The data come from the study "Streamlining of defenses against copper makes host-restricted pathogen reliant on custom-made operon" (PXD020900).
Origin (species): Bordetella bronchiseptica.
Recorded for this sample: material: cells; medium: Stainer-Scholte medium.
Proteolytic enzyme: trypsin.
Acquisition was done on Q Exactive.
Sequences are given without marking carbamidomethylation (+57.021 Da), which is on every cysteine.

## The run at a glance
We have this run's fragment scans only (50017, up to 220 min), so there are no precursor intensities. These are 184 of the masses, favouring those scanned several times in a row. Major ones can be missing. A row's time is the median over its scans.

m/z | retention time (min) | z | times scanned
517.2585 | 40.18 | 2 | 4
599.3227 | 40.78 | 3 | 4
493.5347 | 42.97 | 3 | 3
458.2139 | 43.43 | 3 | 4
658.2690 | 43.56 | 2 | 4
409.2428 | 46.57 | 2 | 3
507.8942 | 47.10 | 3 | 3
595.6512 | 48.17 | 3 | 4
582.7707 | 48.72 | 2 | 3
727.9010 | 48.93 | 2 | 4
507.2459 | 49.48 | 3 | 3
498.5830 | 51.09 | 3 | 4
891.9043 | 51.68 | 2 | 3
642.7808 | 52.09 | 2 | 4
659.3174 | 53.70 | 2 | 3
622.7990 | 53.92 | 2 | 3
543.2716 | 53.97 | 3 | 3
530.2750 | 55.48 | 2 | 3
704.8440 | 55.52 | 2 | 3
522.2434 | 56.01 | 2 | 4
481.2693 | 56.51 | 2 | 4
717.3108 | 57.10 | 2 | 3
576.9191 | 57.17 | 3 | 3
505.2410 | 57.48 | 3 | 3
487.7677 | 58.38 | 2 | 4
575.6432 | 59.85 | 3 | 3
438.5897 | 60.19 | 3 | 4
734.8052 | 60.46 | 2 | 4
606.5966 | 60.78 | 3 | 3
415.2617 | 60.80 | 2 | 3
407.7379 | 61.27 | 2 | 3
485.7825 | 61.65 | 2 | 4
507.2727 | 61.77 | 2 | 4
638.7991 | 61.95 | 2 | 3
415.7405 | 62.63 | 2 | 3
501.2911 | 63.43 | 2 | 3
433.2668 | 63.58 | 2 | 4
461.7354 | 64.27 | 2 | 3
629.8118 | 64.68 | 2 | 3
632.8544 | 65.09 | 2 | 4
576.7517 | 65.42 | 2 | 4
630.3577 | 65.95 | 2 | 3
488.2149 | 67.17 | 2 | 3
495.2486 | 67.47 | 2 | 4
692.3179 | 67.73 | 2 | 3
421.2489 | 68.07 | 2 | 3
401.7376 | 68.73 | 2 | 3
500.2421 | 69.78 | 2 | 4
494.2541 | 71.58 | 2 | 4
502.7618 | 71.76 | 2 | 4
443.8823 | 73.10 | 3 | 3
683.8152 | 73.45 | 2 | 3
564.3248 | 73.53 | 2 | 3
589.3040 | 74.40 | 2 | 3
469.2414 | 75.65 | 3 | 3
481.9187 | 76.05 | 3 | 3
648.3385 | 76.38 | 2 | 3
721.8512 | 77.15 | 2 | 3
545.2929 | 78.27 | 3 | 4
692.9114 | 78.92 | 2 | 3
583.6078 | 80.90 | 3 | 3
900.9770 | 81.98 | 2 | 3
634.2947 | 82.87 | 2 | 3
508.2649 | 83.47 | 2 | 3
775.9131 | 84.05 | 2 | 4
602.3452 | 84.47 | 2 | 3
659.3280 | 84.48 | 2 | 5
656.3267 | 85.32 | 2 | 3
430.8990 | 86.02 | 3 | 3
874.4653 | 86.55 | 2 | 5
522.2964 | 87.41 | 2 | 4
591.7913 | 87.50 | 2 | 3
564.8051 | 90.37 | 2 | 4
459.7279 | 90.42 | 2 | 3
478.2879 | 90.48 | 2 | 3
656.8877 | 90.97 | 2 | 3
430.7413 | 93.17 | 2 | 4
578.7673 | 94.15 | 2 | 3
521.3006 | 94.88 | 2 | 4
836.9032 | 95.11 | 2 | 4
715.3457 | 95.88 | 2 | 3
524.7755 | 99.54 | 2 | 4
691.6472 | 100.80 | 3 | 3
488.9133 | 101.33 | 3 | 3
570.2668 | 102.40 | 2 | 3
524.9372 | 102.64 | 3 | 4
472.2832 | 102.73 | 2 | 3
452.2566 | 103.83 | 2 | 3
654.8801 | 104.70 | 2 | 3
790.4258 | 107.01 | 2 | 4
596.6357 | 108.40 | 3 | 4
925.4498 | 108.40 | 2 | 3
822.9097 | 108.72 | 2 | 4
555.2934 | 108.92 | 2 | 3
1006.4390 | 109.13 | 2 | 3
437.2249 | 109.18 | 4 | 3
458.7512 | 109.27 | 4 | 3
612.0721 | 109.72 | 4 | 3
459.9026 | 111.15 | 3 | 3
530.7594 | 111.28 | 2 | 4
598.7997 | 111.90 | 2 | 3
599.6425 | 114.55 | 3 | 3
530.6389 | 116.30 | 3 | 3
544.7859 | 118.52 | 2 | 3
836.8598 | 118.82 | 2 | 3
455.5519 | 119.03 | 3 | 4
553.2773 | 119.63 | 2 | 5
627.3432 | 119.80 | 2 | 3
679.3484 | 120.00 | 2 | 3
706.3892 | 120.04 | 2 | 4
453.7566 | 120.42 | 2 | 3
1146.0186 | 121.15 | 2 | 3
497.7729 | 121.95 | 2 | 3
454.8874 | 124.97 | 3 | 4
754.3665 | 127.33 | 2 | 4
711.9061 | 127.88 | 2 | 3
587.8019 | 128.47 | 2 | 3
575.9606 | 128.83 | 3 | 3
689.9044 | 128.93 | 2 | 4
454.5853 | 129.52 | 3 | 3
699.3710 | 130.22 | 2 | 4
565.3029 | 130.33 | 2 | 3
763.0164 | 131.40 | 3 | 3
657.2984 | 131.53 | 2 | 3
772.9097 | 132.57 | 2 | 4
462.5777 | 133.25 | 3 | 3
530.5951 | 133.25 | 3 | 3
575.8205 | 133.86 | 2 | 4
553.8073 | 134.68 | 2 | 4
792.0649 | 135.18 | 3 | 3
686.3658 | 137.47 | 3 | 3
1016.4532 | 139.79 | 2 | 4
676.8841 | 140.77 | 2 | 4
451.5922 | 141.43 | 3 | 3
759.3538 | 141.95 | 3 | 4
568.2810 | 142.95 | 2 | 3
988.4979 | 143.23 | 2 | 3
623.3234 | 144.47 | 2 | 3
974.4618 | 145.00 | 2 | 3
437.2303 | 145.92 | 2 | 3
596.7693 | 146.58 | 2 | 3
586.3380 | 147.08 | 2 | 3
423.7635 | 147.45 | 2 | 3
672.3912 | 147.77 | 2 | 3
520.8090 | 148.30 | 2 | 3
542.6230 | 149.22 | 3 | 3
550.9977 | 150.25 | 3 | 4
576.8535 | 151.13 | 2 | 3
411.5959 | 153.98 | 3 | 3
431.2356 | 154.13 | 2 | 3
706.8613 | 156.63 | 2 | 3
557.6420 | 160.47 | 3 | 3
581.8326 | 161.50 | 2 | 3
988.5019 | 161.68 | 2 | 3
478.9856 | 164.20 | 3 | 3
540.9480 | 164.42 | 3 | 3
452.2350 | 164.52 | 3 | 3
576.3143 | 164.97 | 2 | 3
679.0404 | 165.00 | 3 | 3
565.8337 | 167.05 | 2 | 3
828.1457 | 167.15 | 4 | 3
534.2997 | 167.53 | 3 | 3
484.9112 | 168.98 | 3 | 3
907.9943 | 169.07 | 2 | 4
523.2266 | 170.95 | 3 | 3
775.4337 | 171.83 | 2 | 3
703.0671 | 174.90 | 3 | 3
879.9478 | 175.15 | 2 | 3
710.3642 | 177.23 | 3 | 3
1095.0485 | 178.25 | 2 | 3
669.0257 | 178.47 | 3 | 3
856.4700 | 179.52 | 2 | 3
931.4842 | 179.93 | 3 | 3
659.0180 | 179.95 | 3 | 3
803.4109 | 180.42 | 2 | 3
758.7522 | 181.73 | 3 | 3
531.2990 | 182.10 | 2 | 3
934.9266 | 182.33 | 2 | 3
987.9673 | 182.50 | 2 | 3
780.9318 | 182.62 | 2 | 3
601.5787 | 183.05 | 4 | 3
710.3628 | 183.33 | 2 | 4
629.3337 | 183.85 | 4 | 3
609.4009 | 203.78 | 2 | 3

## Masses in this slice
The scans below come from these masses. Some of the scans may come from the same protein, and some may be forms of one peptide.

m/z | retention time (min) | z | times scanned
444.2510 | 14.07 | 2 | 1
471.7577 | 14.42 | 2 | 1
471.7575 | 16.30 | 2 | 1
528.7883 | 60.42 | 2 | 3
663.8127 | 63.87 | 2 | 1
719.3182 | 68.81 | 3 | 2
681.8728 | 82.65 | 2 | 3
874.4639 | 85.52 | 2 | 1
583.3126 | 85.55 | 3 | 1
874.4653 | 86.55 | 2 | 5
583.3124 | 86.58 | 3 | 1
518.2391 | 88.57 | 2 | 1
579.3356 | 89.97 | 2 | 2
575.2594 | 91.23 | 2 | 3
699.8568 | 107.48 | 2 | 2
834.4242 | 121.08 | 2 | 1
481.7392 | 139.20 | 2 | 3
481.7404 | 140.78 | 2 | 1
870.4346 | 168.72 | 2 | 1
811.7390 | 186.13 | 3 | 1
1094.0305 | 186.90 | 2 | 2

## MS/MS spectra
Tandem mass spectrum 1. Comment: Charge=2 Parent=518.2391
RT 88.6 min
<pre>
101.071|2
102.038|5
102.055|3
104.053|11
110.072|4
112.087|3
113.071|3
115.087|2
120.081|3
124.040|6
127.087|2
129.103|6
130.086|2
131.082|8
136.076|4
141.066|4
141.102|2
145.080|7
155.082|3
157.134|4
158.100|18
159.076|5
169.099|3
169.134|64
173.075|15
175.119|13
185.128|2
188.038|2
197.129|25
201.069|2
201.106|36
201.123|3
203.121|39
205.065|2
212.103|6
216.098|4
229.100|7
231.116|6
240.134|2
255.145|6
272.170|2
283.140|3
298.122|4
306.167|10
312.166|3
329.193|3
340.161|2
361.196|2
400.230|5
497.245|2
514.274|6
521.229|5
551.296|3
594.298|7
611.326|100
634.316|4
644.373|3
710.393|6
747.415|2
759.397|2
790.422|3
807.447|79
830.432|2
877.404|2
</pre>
Best match: GTNELCWR (moderate, 70%)
Protein: Outer membrane protein A (ompA, A0ABR4RD08), if the peptide is right
Fragment matches: 175.119 -> y1; 361.196 -> y2; 521.229 -> y3; 634.316 -> y4; 877.404 -> y6; 159.076 -> b2; 141.066 -> b2-H2O; 497.245 -> b5-H2O; 131.082 -> a2; 102.055 -> imm E; 112.087 -> imm R-NH3

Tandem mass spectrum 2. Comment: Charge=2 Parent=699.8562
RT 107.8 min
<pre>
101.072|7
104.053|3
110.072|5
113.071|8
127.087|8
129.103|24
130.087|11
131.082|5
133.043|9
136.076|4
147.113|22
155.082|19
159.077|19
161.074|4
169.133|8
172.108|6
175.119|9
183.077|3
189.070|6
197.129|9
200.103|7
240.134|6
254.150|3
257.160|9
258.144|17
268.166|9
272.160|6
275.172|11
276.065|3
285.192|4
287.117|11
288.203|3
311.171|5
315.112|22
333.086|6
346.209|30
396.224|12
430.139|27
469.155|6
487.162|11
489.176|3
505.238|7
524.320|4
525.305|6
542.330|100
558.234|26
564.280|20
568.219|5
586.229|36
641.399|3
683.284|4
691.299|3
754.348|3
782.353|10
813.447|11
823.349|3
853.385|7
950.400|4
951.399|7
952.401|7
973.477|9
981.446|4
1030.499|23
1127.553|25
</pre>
Best match: TGIPGCDGVPVAQK (very strong, 99%)
Protein: Outer membrane protein A (ompA, A0ABR4RD08)
Fragment matches: 147.113 -> y1; 275.172 -> y2; 346.209 -> y3; 542.330 -> y5; 641.399 -> y6; 813.447 -> y8; 973.477 -> y9; 1030.499 -> y10; 1127.553 -> y11; 564.280 -> y11²⁺; 159.077 -> b2; 272.160 -> b3; 129.103 -> y1-H2O; 130.087 -> y1-NH3; 257.160 -> y2-H2O; 258.144 -> y2-NH3; 525.305 -> y5-NH3; 254.150 -> b3-H2O; 683.284 -> b7-H2O; 131.082 -> a2; 127.087 -> PG-CO internal; 155.082 -> PG internal; 169.133 -> VP-CO internal; 172.108 -> AQ-CO internal; 197.129 -> VP internal; 200.103 -> AQ internal; 268.166 -> GIP internal; 276.065 -> CD internal; 315.112 -> PGC internal; 333.086 -> GCD internal; 396.224 -> PVAQ internal; 430.139 -> PGCD internal; 487.162 -> PGCDG internal; 586.229 -> PGCDGV internal; 101.072 -> imm Q; 133.043 -> imm C(cam)

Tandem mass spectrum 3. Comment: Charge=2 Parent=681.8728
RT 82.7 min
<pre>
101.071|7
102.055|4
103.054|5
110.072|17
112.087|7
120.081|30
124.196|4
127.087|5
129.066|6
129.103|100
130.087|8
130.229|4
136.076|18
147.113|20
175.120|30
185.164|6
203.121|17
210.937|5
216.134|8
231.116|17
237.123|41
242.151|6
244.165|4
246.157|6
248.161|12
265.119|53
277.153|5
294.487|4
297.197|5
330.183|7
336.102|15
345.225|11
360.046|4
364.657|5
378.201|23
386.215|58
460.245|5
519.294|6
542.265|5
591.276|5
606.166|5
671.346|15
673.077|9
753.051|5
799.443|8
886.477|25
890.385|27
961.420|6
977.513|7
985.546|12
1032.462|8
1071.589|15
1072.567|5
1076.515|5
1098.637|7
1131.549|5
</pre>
Best match: TYLVSKGIDPNR (very strong, 99%)
Protein: Outer membrane protein A (ompA, A0ABR4RD08)
Fragment matches: 175.120 -> y1; 386.215 -> y3; 671.346 -> y6; 799.443 -> y7; 886.477 -> y8; 985.546 -> y9; 1098.637 -> y10; 265.119 -> b2; 378.201 -> b3; 237.123 -> a2; 112.087 -> imm R-NH3; 136.076 -> imm Y

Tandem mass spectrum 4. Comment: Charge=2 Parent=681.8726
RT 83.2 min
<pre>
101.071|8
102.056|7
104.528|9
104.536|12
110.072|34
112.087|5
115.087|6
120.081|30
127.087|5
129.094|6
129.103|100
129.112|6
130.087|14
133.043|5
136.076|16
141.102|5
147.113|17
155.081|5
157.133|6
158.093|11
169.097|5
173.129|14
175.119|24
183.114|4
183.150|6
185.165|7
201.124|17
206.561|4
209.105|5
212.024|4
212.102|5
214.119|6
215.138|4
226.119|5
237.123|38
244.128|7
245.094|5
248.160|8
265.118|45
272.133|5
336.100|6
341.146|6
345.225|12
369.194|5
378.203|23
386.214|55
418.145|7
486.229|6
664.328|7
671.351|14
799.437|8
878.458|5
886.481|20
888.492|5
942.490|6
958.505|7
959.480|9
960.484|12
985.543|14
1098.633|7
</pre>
The same precursor as scan 3. Recurring here: scan 3's b3, y1, y3, y6, y7, y8, y9 and y10.
Best match: TYLVSKGIDPNR (very strong, 99%)
Protein: Outer membrane protein A (ompA, A0ABR4RD08)
Fragment matches: 175.119 -> y1; 386.214 -> y3; 671.351 -> y6; 799.437 -> y7; 886.481 -> y8; 985.543 -> y9; 1098.633 -> y10; 265.118 -> b2; 378.203 -> b3; 158.093 -> y1-NH3; 272.133 -> y2-NH3; 369.194 -> y3-NH3; 237.123 -> a2; 112.087 -> imm R-NH3; 129.112 -> imm R; 136.076 -> imm Y

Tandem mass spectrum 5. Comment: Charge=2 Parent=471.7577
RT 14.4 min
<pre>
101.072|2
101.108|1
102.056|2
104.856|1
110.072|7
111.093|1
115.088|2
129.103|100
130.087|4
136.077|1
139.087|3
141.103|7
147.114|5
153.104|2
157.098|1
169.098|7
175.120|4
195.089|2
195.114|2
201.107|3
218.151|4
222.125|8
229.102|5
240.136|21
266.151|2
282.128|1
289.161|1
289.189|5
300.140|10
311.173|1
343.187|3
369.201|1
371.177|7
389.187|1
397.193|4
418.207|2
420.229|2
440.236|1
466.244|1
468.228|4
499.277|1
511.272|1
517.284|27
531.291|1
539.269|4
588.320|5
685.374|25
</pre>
Best match: EKPAPMAAK (very strong, 99%)
Protein: Outer membrane protein A (ompA, A0ABR4RD08)
Fragment matches: 147.114 -> y1; 218.151 -> y2; 289.189 -> y3; 420.229 -> y4; 517.284 -> y5; 588.320 -> y6; 685.374 -> y7; 343.187 -> y7²⁺; 129.103 -> y1-H2O; 130.087 -> y1-NH3; 240.136 -> b2-H2O; 102.056 -> a1; 266.151 -> PAP internal; 300.140 -> APM internal; 371.177 -> APMA internal; 397.193 -> PAPM internal; 468.228 -> PAPMA internal; 539.269 -> PAPMAA internal; 101.108 -> imm K

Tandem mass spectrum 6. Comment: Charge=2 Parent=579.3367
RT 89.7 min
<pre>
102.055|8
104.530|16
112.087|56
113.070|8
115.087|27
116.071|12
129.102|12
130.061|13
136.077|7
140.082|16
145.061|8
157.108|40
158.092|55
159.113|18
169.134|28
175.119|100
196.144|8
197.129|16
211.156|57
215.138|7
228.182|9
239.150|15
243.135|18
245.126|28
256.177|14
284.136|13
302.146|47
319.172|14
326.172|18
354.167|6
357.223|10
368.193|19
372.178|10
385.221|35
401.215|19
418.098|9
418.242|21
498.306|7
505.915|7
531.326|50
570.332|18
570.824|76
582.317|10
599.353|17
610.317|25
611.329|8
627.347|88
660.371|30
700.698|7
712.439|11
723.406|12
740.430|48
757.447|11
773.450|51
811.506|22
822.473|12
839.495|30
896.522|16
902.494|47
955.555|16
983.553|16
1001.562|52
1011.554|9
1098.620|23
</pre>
Best match: RVEIEIVGSR (very strong, 99%)
Protein: Outer membrane protein A (ompA, A0ABR4RD08)
Fragment matches: 175.119 -> y1; 319.172 -> y3; 418.242 -> y4; 531.326 -> y5; 660.371 -> y6; 773.450 -> y7; 902.494 -> y8; 1001.562 -> y9; 256.177 -> b2; 385.221 -> b3; 498.306 -> b4; 627.347 -> b5; 740.430 -> b6; 839.495 -> b7; 896.522 -> b8; 983.553 -> b9; 157.108 -> y1-H2O; 158.092 -> y1-NH3; 245.126 -> y2-NH3; 302.146 -> y3-NH3; 401.215 -> y4-NH3; 239.150 -> b2-NH3; 368.193 -> b3-NH3; 610.317 -> b5-NH3; 723.406 -> b6-NH3; 822.473 -> b7-NH3; 228.182 -> a2; 357.223 -> a3; 599.353 -> a5; 712.439 -> a6; 811.506 -> a7; 955.555 -> a9; 570.332 -> precursor-H2O²⁺; 570.824 -> precursor-NH3²⁺; 145.061 -> GS internal; 215.138 -> EI-CO internal; 243.135 -> EI internal; 354.167 -> EIE-H2O internal; 372.178 -> EIE internal; 102.055 -> imm E; 112.087 -> imm R-NH3

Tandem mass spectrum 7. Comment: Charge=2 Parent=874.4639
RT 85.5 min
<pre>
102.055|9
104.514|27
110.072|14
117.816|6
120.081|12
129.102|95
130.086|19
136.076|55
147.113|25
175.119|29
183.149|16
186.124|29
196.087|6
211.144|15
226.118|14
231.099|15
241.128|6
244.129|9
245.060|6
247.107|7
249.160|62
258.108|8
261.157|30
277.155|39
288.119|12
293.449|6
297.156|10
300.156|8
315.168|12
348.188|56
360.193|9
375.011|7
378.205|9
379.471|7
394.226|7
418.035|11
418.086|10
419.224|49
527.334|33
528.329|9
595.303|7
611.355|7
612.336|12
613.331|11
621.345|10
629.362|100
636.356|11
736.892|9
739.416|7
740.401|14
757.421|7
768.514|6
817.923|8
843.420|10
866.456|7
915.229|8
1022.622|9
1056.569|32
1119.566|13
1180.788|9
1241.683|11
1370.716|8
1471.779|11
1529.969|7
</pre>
Best match: IYTEGKGELQPIASNK (very strong, 99%)
Protein: Outer membrane protein A (ompA, A0ABR4RD08)
Fragment matches: 147.113 -> y1; 261.157 -> y2; 348.188 -> y3; 419.224 -> y4; 629.362 -> y6; 757.421 -> y7; 1056.569 -> y10; 1241.683 -> y12; 621.345 -> y12²⁺; 1370.716 -> y13; 1471.779 -> y14; 817.923 -> y15²⁺; 277.155 -> b2; 378.205 -> b3; 1119.566 -> b10; 129.102 -> y1-H2O; 130.086 -> y1-NH3; 244.129 -> y2-NH3; 611.355 -> y6-H2O; 612.336 -> y6-NH3; 739.416 -> y7-H2O; 740.401 -> y7-NH3; 360.193 -> b3-H2O; 249.160 -> a2; 183.149 -> PI-CO internal; 186.124 -> GK internal; 211.144 -> PI internal; 226.118 -> QP internal; 231.099 -> TE internal; 288.119 -> TEG internal; 297.156 -> EGK-H2O internal; 300.156 -> GEL internal; 315.168 -> EGK internal; 102.055 -> imm E; 136.076 -> imm Y

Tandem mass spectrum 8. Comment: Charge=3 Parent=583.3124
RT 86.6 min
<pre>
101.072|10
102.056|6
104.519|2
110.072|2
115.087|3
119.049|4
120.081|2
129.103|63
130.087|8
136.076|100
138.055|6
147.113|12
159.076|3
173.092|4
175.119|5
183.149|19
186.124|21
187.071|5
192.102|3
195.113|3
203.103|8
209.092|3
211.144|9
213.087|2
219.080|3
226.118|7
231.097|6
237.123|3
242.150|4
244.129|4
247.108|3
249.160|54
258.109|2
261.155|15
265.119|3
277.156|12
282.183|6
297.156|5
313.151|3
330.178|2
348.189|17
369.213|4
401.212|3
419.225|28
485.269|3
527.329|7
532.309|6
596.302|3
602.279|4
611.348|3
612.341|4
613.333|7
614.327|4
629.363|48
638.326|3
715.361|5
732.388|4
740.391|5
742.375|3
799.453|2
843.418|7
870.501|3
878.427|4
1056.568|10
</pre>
Same neutral mass as scan 7, at another charge. Shared peaks include that scan's b2, y1, y2, y3, y4, y6 and y10.
Best match: IYTEGKGELQPIASNK (very strong, 99%)
Protein: Outer membrane protein A (ompA, A0ABR4RD08)
Fragment matches: 147.113 -> y1; 261.155 -> y2; 348.189 -> y3; 419.225 -> y4; 532.309 -> y5; 629.363 -> y6; 870.501 -> y8; 1056.568 -> y10; 277.156 -> b2; 878.427 -> b8; 129.103 -> y1-H2O; 130.087 -> y1-NH3; 244.129 -> y2-NH3; 330.178 -> y3-H2O; 401.212 -> y4-H2O; 611.348 -> y6-H2O; 612.341 -> y6-NH3; 740.391 -> y7-NH3; 249.160 -> a2; 159.076 -> AS internal; 183.149 -> PI-CO internal; 186.124 -> GK internal; 187.071 -> EG internal; 203.103 -> TE-CO internal; 211.144 -> PI internal; 213.087 -> TE-H2O internal; 226.118 -> QP internal; 231.097 -> TE internal; 237.123 -> YT-CO internal; 242.150 -> LQ internal; 247.108 -> YT-H2O internal; 265.119 -> YT internal; 282.183 -> PIA internal; 369.213 -> PIAS internal; 101.072 -> imm Q; 102.056 -> imm E; 136.076 -> imm Y

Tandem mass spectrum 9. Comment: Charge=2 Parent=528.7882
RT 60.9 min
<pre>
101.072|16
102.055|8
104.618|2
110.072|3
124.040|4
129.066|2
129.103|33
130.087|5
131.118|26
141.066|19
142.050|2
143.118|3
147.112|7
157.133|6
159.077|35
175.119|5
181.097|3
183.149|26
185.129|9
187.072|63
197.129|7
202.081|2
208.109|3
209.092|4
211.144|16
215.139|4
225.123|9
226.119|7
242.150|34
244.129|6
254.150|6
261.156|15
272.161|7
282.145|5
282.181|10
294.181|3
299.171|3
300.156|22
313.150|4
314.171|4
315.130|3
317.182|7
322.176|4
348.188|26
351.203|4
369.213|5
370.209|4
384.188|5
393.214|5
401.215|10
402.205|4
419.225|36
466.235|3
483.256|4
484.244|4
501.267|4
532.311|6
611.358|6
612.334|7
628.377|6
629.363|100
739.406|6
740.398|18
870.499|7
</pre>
Against scan 7, the neutral mass is about 691.35 Da lighter. Shared peaks include that scan's y1, y2, y3, y4 and y6.
Best match: GELQPIASNK (very strong, 99%)
Protein: Outer membrane protein A (ompA, A0ABR4RD08)
Fragment matches: 147.112 -> y1; 261.156 -> y2; 348.188 -> y3; 419.225 -> y4; 532.311 -> y5; 629.363 -> y6; 870.499 -> y8; 187.072 -> b2; 300.156 -> b3; 129.103 -> y1-H2O; 130.087 -> y1-NH3; 244.129 -> y2-NH3; 401.215 -> y4-H2O; 612.334 -> y6-NH3; 739.406 -> y7-H2O; 740.398 -> y7-NH3; 370.209 -> y7-H2O²⁺; 282.145 -> b3-H2O; 159.077 -> a2; 272.161 -> a3; 157.133 -> IA-CO internal; 183.149 -> PI-CO internal; 185.129 -> IA internal; 202.081 -> SN internal; 211.144 -> PI internal; 226.119 -> QP internal; 242.150 -> LQ internal; 282.181 -> PIA internal; 369.213 -> PIAS internal; 483.256 -> PIASN internal; 101.072 -> imm Q; 102.055 -> imm E

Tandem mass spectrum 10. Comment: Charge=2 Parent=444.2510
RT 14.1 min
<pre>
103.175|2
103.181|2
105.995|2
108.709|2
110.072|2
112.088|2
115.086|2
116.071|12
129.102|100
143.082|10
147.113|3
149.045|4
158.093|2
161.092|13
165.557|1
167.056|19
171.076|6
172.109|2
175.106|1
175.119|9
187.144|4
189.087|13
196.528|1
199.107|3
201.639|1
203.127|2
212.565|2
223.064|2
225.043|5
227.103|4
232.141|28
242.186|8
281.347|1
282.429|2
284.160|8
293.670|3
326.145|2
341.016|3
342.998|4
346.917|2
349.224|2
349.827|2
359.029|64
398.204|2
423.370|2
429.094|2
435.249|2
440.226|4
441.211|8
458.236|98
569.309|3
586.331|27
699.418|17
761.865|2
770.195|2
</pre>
Best match: STLKPEGR (very strong, 99%)
Protein: Outer membrane protein A (ompA, A0ABR4RD08)
Fragment matches: 175.119 -> y1; 232.141 -> y2; 458.236 -> y4; 586.331 -> y5; 293.670 -> y5²⁺; 699.418 -> y6; 189.087 -> b2; 158.093 -> y1-NH3; 440.226 -> y4-H2O; 441.211 -> y4-NH3; 569.309 -> y5-NH3; 171.076 -> b2-H2O; 284.160 -> b3-H2O; 161.092 -> a2; 435.249 -> precursor-H2O²⁺; 199.107 -> PE-CO internal; 227.103 -> PE internal; 242.186 -> LK internal; 112.088 -> imm R-NH3

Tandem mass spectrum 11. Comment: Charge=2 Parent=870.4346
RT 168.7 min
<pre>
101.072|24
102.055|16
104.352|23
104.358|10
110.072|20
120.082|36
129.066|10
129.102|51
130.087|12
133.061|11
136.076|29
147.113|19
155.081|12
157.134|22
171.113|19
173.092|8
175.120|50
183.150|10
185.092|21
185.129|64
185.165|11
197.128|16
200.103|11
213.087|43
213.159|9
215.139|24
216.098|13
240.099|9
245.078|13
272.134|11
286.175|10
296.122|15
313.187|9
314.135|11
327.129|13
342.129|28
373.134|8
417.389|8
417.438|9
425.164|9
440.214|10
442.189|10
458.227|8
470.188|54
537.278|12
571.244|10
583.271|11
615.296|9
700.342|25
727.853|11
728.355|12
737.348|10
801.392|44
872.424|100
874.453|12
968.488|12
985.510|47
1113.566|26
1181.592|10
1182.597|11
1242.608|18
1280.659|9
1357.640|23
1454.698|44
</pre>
Best match: LATPDEQIATYTFNR (very strong, 99%)
Protein: S-(Hydroxymethyl)glutathione synthase (L490_2214, A0ABR4RFU7)
Fragment matches: 175.120 -> y1; 537.278 -> y4; 700.342 -> y5; 801.392 -> y6; 872.424 -> y7; 985.510 -> y8; 1113.566 -> y9; 1242.608 -> y10; 1357.640 -> y11; 1454.698 -> y12; 727.853 -> y12²⁺; 185.129 -> b2; 286.175 -> b3; 272.134 -> y2-NH3; 968.488 -> y8-NH3; 737.348 -> b7-H2O; 157.134 -> a2; 155.081 -> AT-H2O internal; 173.092 -> AT internal; 185.092 -> PD-CO internal; 213.087 -> PD internal; 245.078 -> DE internal; 296.122 -> TPD-H2O internal; 313.187 -> QIA internal; 314.135 -> TPD internal; 342.129 -> PDE internal; 373.134 -> DEQ internal; 470.188 -> PDEQ internal; 583.271 -> PDEQI internal; 101.072 -> imm Q; 102.055 -> imm E; 120.082 -> imm F; 136.076 -> imm Y; 728.355 -> y12²⁺ M+1

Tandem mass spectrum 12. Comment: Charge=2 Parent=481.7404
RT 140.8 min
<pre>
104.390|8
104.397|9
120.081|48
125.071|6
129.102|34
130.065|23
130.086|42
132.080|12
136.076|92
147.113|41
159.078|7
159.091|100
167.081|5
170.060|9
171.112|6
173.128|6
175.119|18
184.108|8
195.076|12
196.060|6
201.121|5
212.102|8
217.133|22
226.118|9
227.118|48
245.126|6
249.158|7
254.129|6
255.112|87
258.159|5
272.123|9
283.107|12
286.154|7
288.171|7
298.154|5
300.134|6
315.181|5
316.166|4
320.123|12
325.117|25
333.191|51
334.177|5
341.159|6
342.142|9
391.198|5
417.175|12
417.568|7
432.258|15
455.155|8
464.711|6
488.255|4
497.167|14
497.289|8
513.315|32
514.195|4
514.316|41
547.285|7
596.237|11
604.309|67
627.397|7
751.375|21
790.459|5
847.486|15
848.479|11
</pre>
Best match: NPFGDVWK (very strong, 99%)
Protein: Outer membrane protein A (ompA, A0ABR4RD08)
Fragment matches: 147.113 -> y1; 333.191 -> y2; 432.258 -> y3; 547.285 -> y4; 604.309 -> y5; 751.375 -> y6; 212.102 -> b2; 129.102 -> y1-H2O; 130.086 -> y1-NH3; 315.181 -> y2-H2O; 316.166 -> y2-NH3; 195.076 -> b2-NH3; 341.159 -> b3-H2O; 342.142 -> b3-NH3; 514.195 -> b5-NH3; 184.108 -> a2; 272.123 -> GDV internal; 320.123 -> FGD internal; 417.175 -> PFGD internal; 120.081 -> imm F; 159.091 -> imm W

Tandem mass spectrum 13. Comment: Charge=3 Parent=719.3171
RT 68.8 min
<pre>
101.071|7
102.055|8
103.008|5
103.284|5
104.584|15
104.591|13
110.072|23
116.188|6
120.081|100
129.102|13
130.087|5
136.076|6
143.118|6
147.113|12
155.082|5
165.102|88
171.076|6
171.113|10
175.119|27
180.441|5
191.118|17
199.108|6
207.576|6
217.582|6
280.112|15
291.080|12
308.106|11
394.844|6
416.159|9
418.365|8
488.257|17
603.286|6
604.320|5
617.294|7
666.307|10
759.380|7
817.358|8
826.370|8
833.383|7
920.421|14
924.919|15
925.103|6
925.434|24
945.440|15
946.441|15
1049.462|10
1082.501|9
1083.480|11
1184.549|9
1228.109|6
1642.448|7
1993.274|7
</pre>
Best match: FCPTCGIHTHGEGVDQQGR (strong, 90%)
Protein: S-(Hydroxymethyl)glutathione synthase (L490_2214, A0ABR4RFU7)
Fragment matches: 175.119 -> y1; 488.257 -> y4; 603.286 -> y5; 759.380 -> y7; 945.440 -> y9; 1082.501 -> y10; 924.919 -> y17²⁺; 308.106 -> b2; 817.358 -> y15-NH3²⁺; 280.112 -> a2; 416.159 -> PTCG internal; 666.307 -> PTCGIH internal; 101.071 -> imm Q; 102.055 -> imm E; 110.072 -> imm H; 120.081 -> imm F; 946.441 -> y9 M+1

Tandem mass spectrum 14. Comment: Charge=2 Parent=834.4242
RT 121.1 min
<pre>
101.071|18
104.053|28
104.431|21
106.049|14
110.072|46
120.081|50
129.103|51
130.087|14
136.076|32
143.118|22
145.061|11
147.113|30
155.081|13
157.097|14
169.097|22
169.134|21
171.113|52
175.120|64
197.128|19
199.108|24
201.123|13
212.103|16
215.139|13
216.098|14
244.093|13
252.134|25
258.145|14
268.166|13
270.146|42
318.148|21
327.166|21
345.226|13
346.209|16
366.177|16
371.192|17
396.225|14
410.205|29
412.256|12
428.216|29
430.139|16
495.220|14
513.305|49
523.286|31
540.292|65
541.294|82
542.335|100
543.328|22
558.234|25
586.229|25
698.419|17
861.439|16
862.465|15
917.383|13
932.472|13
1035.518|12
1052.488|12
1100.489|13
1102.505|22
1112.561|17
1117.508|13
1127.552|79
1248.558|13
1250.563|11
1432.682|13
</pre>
Compared with scan 2, the neutral mass is about 269.14 Da heavier. Recurring here: scan 2's y1, y3, y5 and y11. Moved by the same mass: that scan's b2 to 428.216 (b5 here), b3 to 541.294 (b6 here).
Best match: TPATGIPGCDGVPVAQK (very strong, 99%)
Protein: Outer membrane protein A (ompA, A0ABR4RD08)
Fragment matches: 147.113 -> y1; 346.209 -> y3; 542.335 -> y5; 698.419 -> y7; 1127.552 -> y11; 199.108 -> b2; 270.146 -> b3; 371.192 -> b4; 428.216 -> b5; 541.294 -> b6; 129.103 -> y1-H2O; 130.087 -> y1-NH3; 258.145 -> y2-NH3; 252.134 -> b3-H2O; 410.205 -> b5-H2O; 523.286 -> b6-H2O; 171.113 -> a2; 513.305 -> a6; 268.166 -> GIP internal; 327.166 -> PATG internal; 396.225 -> PVAQ internal; 430.139 -> PGCD internal; 586.229 -> PGCDGV internal; 101.071 -> imm Q

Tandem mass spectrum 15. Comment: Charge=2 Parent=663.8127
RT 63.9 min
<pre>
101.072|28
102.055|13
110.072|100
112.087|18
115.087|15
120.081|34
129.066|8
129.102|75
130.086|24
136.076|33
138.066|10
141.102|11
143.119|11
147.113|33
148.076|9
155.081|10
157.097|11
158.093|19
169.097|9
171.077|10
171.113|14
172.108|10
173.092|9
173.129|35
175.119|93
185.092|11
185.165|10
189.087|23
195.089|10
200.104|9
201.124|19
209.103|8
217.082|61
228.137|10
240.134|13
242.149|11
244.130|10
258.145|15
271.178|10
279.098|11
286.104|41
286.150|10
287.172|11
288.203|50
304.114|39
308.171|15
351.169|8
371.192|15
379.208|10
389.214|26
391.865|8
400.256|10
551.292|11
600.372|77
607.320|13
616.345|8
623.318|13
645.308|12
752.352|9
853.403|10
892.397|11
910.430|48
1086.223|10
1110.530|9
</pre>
Best match: TDSIGTEAYNQK (very strong, 99%)
Protein: Outer membrane protein A (ompA, A0ABR4RD08)
Fragment matches: 147.113 -> y1; 389.214 -> y3; 623.318 -> y5; 752.352 -> y6; 853.403 -> y7; 910.430 -> y8; 1110.530 -> y10; 217.082 -> b2; 304.114 -> b3; 129.102 -> y1-H2O; 130.086 -> y1-NH3; 258.145 -> y2-NH3; 286.104 -> b3-H2O; 189.087 -> a2; 101.072 -> imm Q; 102.055 -> imm E; 136.076 -> imm Y

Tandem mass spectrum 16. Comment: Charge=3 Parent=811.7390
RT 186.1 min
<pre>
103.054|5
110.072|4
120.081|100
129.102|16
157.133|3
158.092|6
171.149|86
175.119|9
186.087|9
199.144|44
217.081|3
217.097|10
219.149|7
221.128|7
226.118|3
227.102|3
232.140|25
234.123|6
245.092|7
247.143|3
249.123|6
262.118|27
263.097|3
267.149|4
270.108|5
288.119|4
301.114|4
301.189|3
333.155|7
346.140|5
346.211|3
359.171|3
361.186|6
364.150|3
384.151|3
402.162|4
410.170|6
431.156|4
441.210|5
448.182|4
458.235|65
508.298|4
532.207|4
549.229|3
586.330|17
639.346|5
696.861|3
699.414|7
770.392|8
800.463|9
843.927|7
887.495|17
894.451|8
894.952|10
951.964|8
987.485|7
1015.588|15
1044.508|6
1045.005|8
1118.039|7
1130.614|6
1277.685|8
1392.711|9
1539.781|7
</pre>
Compared with scan 10, this peptide measures about 1545.71 Da heavier. Recurring here: that scan's y1, y2, y4, y5 and y6.
Best match: VVFNADTFFDFDKSTLKPEGR (very strong, 99%)
Protein: Outer membrane protein A (ompA, A0ABR4RD08)
Fragment matches: 175.119 -> y1; 232.140 -> y2; 361.186 -> y3; 458.235 -> y4; 586.330 -> y5; 699.414 -> y6; 800.463 -> y7; 887.495 -> y8; 1015.588 -> y9; 508.298 -> y9²⁺; 1130.614 -> y10; 1277.685 -> y11; 639.346 -> y11²⁺; 1392.711 -> y12; 696.861 -> y12²⁺; 1539.781 -> y13; 770.392 -> y13²⁺; 843.927 -> y14²⁺; 951.964 -> y16²⁺; 987.485 -> y17²⁺; 1044.508 -> y18²⁺; 1118.039 -> y19²⁺; 199.144 -> b2; 346.211 -> b3; 158.092 -> y1-NH3; 441.210 -> y4-NH3; 171.149 -> a2; 186.087 -> NA internal; 217.081 -> DT internal; 219.149 -> VF-CO internal; 221.128 -> TF-CO internal; 227.102 -> PE internal; 234.123 -> FN-CO internal; 247.143 -> VF internal; 249.123 -> TF internal; 262.118 -> FN internal; 270.108 -> ADT-H2O internal; 288.119 -> ADT internal; 301.114 -> NAD internal; 333.155 -> FNA internal; 346.140 -> DTF-H2O internal; 364.150 -> DTF internal; 402.162 -> NADT internal; 410.170 -> FFD internal; 448.182 -> FNAD internal; 120.081 -> imm F; 1045.005 -> y18²⁺ M+1

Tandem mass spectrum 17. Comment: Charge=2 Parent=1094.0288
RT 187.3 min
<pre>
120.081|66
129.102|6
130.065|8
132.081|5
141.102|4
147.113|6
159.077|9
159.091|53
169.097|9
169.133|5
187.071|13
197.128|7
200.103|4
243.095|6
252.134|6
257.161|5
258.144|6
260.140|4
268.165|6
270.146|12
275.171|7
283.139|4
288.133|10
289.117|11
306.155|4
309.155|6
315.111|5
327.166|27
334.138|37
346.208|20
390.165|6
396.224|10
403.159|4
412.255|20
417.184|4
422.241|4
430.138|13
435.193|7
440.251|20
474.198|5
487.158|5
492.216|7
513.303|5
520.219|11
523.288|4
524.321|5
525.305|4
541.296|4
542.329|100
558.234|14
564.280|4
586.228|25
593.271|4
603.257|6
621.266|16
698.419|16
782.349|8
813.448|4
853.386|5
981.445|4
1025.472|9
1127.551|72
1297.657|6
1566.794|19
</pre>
Against scan 14, this peptide measures about 519.21 Da heavier. Recurring here: scan 14's y1, y3, y5, y7 and y11.
Best match: DAFWTPATGIPGCDGVPVAQK (very strong, 99%)
Protein: Outer membrane protein A (ompA, A0ABR4RD08)
Fragment matches: 147.113 -> y1; 275.171 -> y2; 346.208 -> y3; 542.329 -> y5; 698.419 -> y7; 813.448 -> y8; 1127.551 -> y11; 564.280 -> y11²⁺; 1297.657 -> y13; 1566.794 -> y16; 187.071 -> b2; 334.138 -> b3; 520.219 -> b4; 621.266 -> b5; 129.102 -> y1-H2O; 257.161 -> y2-H2O; 258.144 -> y2-NH3; 525.305 -> y5-NH3; 603.257 -> b5-H2O; 159.077 -> a2; 593.271 -> a5; 141.102 -> PA-CO internal; 169.097 -> PA internal; 169.133 -> VP-CO internal; 197.128 -> VP internal; 200.103 -> AQ internal; 252.134 -> TPA-H2O internal; 260.140 -> WT-CO internal; 268.165 -> GIP internal; 270.146 -> TPA internal; 288.133 -> WT internal; 315.111 -> PGC internal; 327.166 -> PATG internal; 396.224 -> PVAQ internal; 430.138 -> PGCD internal; 440.251 -> PATGI internal; 487.158 -> PGCDG internal; 586.228 -> PGCDGV internal; 120.081 -> imm F; 159.091 -> imm W

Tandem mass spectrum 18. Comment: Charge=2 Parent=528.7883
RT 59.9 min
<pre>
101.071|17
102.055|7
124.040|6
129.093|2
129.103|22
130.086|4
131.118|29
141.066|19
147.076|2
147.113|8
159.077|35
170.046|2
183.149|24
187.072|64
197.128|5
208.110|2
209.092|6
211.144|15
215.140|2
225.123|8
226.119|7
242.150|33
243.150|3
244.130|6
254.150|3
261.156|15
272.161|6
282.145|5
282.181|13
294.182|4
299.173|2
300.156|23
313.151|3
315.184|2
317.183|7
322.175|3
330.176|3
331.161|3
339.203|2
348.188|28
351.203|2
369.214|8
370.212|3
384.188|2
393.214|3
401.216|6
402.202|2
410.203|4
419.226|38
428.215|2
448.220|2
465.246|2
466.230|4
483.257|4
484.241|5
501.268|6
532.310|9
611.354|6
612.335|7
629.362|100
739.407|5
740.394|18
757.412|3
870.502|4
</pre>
The same precursor as scan 9. Shared peaks include that scan's b3, y1, y2, y3, y4, y5, y6 and y8.
Best match: GELQPIASNK (very strong, 99%)
Protein: Outer membrane protein A (ompA, A0ABR4RD08)
Fragment matches: 147.113 -> y1; 261.156 -> y2; 348.188 -> y3; 419.226 -> y4; 532.310 -> y5; 629.362 -> y6; 315.184 -> y6²⁺; 870.502 -> y8; 187.072 -> b2; 300.156 -> b3; 428.215 -> b4; 129.103 -> y1-H2O; 130.086 -> y1-NH3; 244.130 -> y2-NH3; 330.176 -> y3-H2O; 331.161 -> y3-NH3; 401.216 -> y4-H2O; 402.202 -> y4-NH3; 611.354 -> y6-H2O; 612.335 -> y6-NH3; 739.407 -> y7-H2O; 740.394 -> y7-NH3; 370.212 -> y7-H2O²⁺; 282.145 -> b3-H2O; 410.203 -> b4-H2O; 159.077 -> a2; 272.161 -> a3; 183.149 -> PI-CO internal; 211.144 -> PI internal; 226.119 -> QP internal; 242.150 -> LQ internal; 282.181 -> PIA internal; 339.203 -> LQP internal; 369.214 -> PIAS internal; 483.257 -> PIASN internal; 101.071 -> imm Q; 102.055 -> imm E

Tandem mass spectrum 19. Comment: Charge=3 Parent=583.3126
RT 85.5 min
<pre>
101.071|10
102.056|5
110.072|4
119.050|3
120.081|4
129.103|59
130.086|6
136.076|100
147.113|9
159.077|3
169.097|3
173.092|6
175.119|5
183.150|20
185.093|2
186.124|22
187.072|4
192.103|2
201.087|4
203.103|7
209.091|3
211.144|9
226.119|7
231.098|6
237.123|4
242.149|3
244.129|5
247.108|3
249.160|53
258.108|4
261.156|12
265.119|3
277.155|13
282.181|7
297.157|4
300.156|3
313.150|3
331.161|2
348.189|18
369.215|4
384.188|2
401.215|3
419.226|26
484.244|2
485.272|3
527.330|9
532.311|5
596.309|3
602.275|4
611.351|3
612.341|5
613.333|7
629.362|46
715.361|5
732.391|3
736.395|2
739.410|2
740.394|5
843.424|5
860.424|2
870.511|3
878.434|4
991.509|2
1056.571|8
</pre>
The same precursor as scan 8. Recurring here: scan 8's y1, y2, y3, y4, y5, y6, y8 and y10.
Best match: IYTEGKGELQPIASNK (very strong, 99%)
Protein: Outer membrane protein A (ompA, A0ABR4RD08)
Fragment matches: 147.113 -> y1; 261.156 -> y2; 348.189 -> y3; 419.226 -> y4; 532.311 -> y5; 629.362 -> y6; 870.511 -> y8; 1056.571 -> y10; 736.395 -> y14²⁺; 277.155 -> b2; 878.434 -> b8; 991.509 -> b9; 129.103 -> y1-H2O; 130.086 -> y1-NH3; 244.129 -> y2-NH3; 331.161 -> y3-NH3; 401.215 -> y4-H2O; 611.351 -> y6-H2O; 612.341 -> y6-NH3; 739.410 -> y7-H2O; 740.394 -> y7-NH3; 860.424 -> b8-H2O; 249.160 -> a2; 159.077 -> AS internal; 183.150 -> PI-CO internal; 186.124 -> GK internal; 187.072 -> EG internal; 203.103 -> TE-CO internal; 211.144 -> PI internal; 226.119 -> QP internal; 231.098 -> TE internal; 237.123 -> YT-CO internal; 242.149 -> LQ internal; 247.108 -> YT-H2O internal; 265.119 -> YT internal; 282.181 -> PIA internal; 300.156 -> GEL internal; 369.215 -> PIAS internal; 101.071 -> imm Q; 102.056 -> imm E; 136.076 -> imm Y

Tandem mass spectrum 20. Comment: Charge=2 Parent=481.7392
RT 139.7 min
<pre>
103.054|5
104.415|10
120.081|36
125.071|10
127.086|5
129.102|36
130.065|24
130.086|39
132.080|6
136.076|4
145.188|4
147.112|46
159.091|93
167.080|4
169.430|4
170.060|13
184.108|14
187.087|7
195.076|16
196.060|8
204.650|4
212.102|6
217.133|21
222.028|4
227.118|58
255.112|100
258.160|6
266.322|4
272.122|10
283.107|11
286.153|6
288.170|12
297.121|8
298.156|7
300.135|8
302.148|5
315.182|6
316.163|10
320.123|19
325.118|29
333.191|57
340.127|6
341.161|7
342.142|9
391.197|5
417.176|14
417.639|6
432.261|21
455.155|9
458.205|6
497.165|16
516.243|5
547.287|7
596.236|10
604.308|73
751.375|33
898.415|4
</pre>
The same precursor as scan 12. Recurring here: that scan's b2, y1, y2, y3, y4, y5 and y6.
Best match: NPFGDVWK (very strong, 99%)
Protein: Outer membrane protein A (ompA, A0ABR4RD08)
Fragment matches: 147.112 -> y1; 333.191 -> y2; 432.261 -> y3; 547.287 -> y4; 604.308 -> y5; 751.375 -> y6; 212.102 -> b2; 129.102 -> y1-H2O; 130.086 -> y1-NH3; 315.182 -> y2-H2O; 316.163 -> y2-NH3; 195.076 -> b2-NH3; 341.161 -> b3-H2O; 342.142 -> b3-NH3; 184.108 -> a2; 258.160 -> VW-CO internal; 272.122 -> GDV internal; 286.153 -> VW internal; 302.148 -> PFG internal; 320.123 -> FGD internal; 417.176 -> PFGD internal; 458.205 -> GDVW internal; 516.243 -> PFGDV internal; 120.081 -> imm F; 159.091 -> imm W

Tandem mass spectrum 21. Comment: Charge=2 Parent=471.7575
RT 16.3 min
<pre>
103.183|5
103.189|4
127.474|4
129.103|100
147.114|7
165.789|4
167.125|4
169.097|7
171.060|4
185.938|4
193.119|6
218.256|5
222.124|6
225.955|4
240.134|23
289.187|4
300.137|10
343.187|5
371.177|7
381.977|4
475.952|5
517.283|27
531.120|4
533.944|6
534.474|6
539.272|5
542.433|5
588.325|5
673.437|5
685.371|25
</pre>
Same precursor as scan 5, but 2 min later. Shared peaks include scan 5's y1, y3, y5, y6, y7 and y7²⁺.
Best match: EKPAPMAAK (very strong, 99%)
Protein: Outer membrane protein A (ompA, A0ABR4RD08)
Fragment matches: 147.114 -> y1; 289.187 -> y3; 517.283 -> y5; 588.325 -> y6; 685.371 -> y7; 343.187 -> y7²⁺; 129.103 -> y1-H2O; 240.134 -> b2-H2O; 300.137 -> APM internal; 371.177 -> APMA internal

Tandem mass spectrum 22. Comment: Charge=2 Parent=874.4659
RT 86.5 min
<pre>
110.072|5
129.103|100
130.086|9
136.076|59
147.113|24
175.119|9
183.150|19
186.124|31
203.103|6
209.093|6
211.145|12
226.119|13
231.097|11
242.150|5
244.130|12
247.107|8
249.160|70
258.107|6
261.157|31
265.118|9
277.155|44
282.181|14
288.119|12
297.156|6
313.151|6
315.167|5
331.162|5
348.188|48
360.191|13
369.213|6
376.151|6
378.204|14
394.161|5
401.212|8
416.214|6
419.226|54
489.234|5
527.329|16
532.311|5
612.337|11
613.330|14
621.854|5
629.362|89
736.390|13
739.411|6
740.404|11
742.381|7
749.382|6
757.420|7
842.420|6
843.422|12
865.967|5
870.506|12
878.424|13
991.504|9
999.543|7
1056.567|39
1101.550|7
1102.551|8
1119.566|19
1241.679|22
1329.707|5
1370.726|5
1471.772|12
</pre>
Same neutral mass as scan 19, at another charge. The peaks in common include that scan's y2, y3, y4, y5, y6, y8, y10 and y14²⁺.
Best match: IYTEGKGELQPIASNK (very strong, 99%)
Protein: Outer membrane protein A (ompA, A0ABR4RD08)
Fragment matches: 147.113 -> y1; 261.157 -> y2; 348.188 -> y3; 419.226 -> y4; 532.311 -> y5; 629.362 -> y6; 757.420 -> y7; 870.506 -> y8; 999.543 -> y9; 1056.567 -> y10; 1241.679 -> y12; 1370.726 -> y13; 1471.772 -> y14; 736.390 -> y14²⁺; 277.155 -> b2; 378.204 -> b3; 749.382 -> b7; 878.424 -> b8; 991.504 -> b9; 1119.566 -> b10; 1329.707 -> b12; 129.103 -> y1-H2O; 130.086 -> y1-NH3; 244.130 -> y2-NH3; 331.162 -> y3-NH3; 401.212 -> y4-H2O; 612.337 -> y6-NH3; 739.411 -> y7-H2O; 740.404 -> y7-NH3; 360.191 -> b3-H2O; 489.234 -> b4-H2O; 1101.550 -> b10-H2O; 1102.551 -> b10-NH3; 249.160 -> a2; 183.150 -> PI-CO internal; 186.124 -> GK internal; 203.103 -> TE-CO internal; 211.145 -> PI internal; 226.119 -> QP internal; 231.097 -> TE internal; 242.150 -> LQ internal; 247.107 -> YT-H2O internal; 265.118 -> YT internal; 282.181 -> PIA internal; 288.119 -> TEG internal; 297.156 -> EGK-H2O internal; 315.167 -> EGK internal; 369.213 -> PIAS internal; 376.151 -> YTE-H2O internal; 394.161 -> YTE internal; 416.214 -> TEGK internal; 136.076 -> imm Y

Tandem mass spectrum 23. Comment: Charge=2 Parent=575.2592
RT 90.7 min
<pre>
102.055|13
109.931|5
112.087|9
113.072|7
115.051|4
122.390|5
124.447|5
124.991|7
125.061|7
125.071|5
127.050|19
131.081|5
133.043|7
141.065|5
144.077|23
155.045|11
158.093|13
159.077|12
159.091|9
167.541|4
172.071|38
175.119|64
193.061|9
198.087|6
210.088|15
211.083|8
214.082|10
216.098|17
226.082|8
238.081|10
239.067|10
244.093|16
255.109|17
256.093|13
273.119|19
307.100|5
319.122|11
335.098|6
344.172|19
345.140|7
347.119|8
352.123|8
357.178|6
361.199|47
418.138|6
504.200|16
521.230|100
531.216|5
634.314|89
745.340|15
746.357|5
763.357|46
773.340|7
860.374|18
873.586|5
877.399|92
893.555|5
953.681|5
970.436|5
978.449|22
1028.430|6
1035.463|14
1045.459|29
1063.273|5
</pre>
Best match: NGTNELCWR (very strong, 99%)
Protein: Outer membrane protein A (ompA, A0ABR4RD08)
Fragment matches: 175.119 -> y1; 361.199 -> y2; 521.230 -> y3; 634.314 -> y4; 763.357 -> y5; 877.399 -> y6; 978.449 -> y7; 1035.463 -> y8; 172.071 -> b2; 273.119 -> b3; 158.093 -> y1-NH3; 344.172 -> y2-NH3; 504.200 -> y3-NH3; 745.340 -> y5-H2O; 860.374 -> y6-NH3; 155.045 -> b2-NH3; 255.109 -> b3-H2O; 256.093 -> b3-NH3; 144.077 -> a2; 131.081 -> GT-CO internal; 141.065 -> GT-H2O internal; 159.077 -> GT internal; 198.087 -> TN-H2O internal; 216.098 -> TN internal; 226.082 -> NE-H2O internal; 244.093 -> NE internal; 319.122 -> CW-CO internal; 345.140 -> TNE internal; 347.119 -> CW internal; 357.178 -> NEL internal; 102.055 -> imm E; 112.087 -> imm R-NH3; 133.043 -> imm C(cam); 159.091 -> imm W

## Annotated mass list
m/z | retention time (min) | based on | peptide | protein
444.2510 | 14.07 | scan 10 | STLKPEGR | ompA
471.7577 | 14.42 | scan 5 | EKPAPMAAK | ompA
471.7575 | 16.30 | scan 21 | EKPAPMAAK | ompA
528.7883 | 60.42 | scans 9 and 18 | GELQPIASNK | ompA
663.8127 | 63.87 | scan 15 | TDSIGTEAYNQK | ompA
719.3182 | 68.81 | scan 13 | FCPTCGIHTHGEGVDQQGR | S-(Hydroxymethyl)glutathione synthase (A0ABR4RFU7)
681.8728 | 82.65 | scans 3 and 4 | TYLVSKGIDPNR | ompA
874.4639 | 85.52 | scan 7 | IYTEGKGELQPIASNK | ompA
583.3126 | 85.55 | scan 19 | IYTEGKGELQPIASNK | ompA
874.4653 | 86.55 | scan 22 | IYTEGKGELQPIASNK | ompA
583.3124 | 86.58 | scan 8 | IYTEGKGELQPIASNK | ompA
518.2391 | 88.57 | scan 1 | GTNELCWR (uncertain) | ompA, if the peptide is right
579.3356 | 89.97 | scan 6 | RVEIEIVGSR | ompA
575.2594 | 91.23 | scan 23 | NGTNELCWR | ompA
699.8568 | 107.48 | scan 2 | TGIPGCDGVPVAQK | ompA
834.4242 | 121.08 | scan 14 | TPATGIPGCDGVPVAQK | ompA
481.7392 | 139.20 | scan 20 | NPFGDVWK | ompA
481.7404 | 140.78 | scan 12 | NPFGDVWK | ompA
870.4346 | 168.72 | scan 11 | LATPDEQIATYTFNR | S-(Hydroxymethyl)glutathione synthase (A0ABR4RFU7)
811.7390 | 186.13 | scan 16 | VVFNADTFFDFDKSTLKPEGR | ompA
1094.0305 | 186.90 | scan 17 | DAFWTPATGIPGCDGVPVAQK | ompA

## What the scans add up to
- Scans 2, 3, 4, 5, 6, 7, 8, 9, 10, 12, 14, 15, 16, 17, 18, 19, 20, 21, 22 and 23: 13 peptides of Outer membrane protein A (ompA, A0ABR4RD08). These scans cover residues 6-73, 97-108, 119-146 and 156-165 of its 167 residues. Scan 1 may belong here too.
- Scans 11 and 13: 2 peptides of S-(Hydroxymethyl)glutathione synthase (L490_2214, A0ABR4RFU7). These scans cover residues 48-62 and 69-87 of its 115 residues.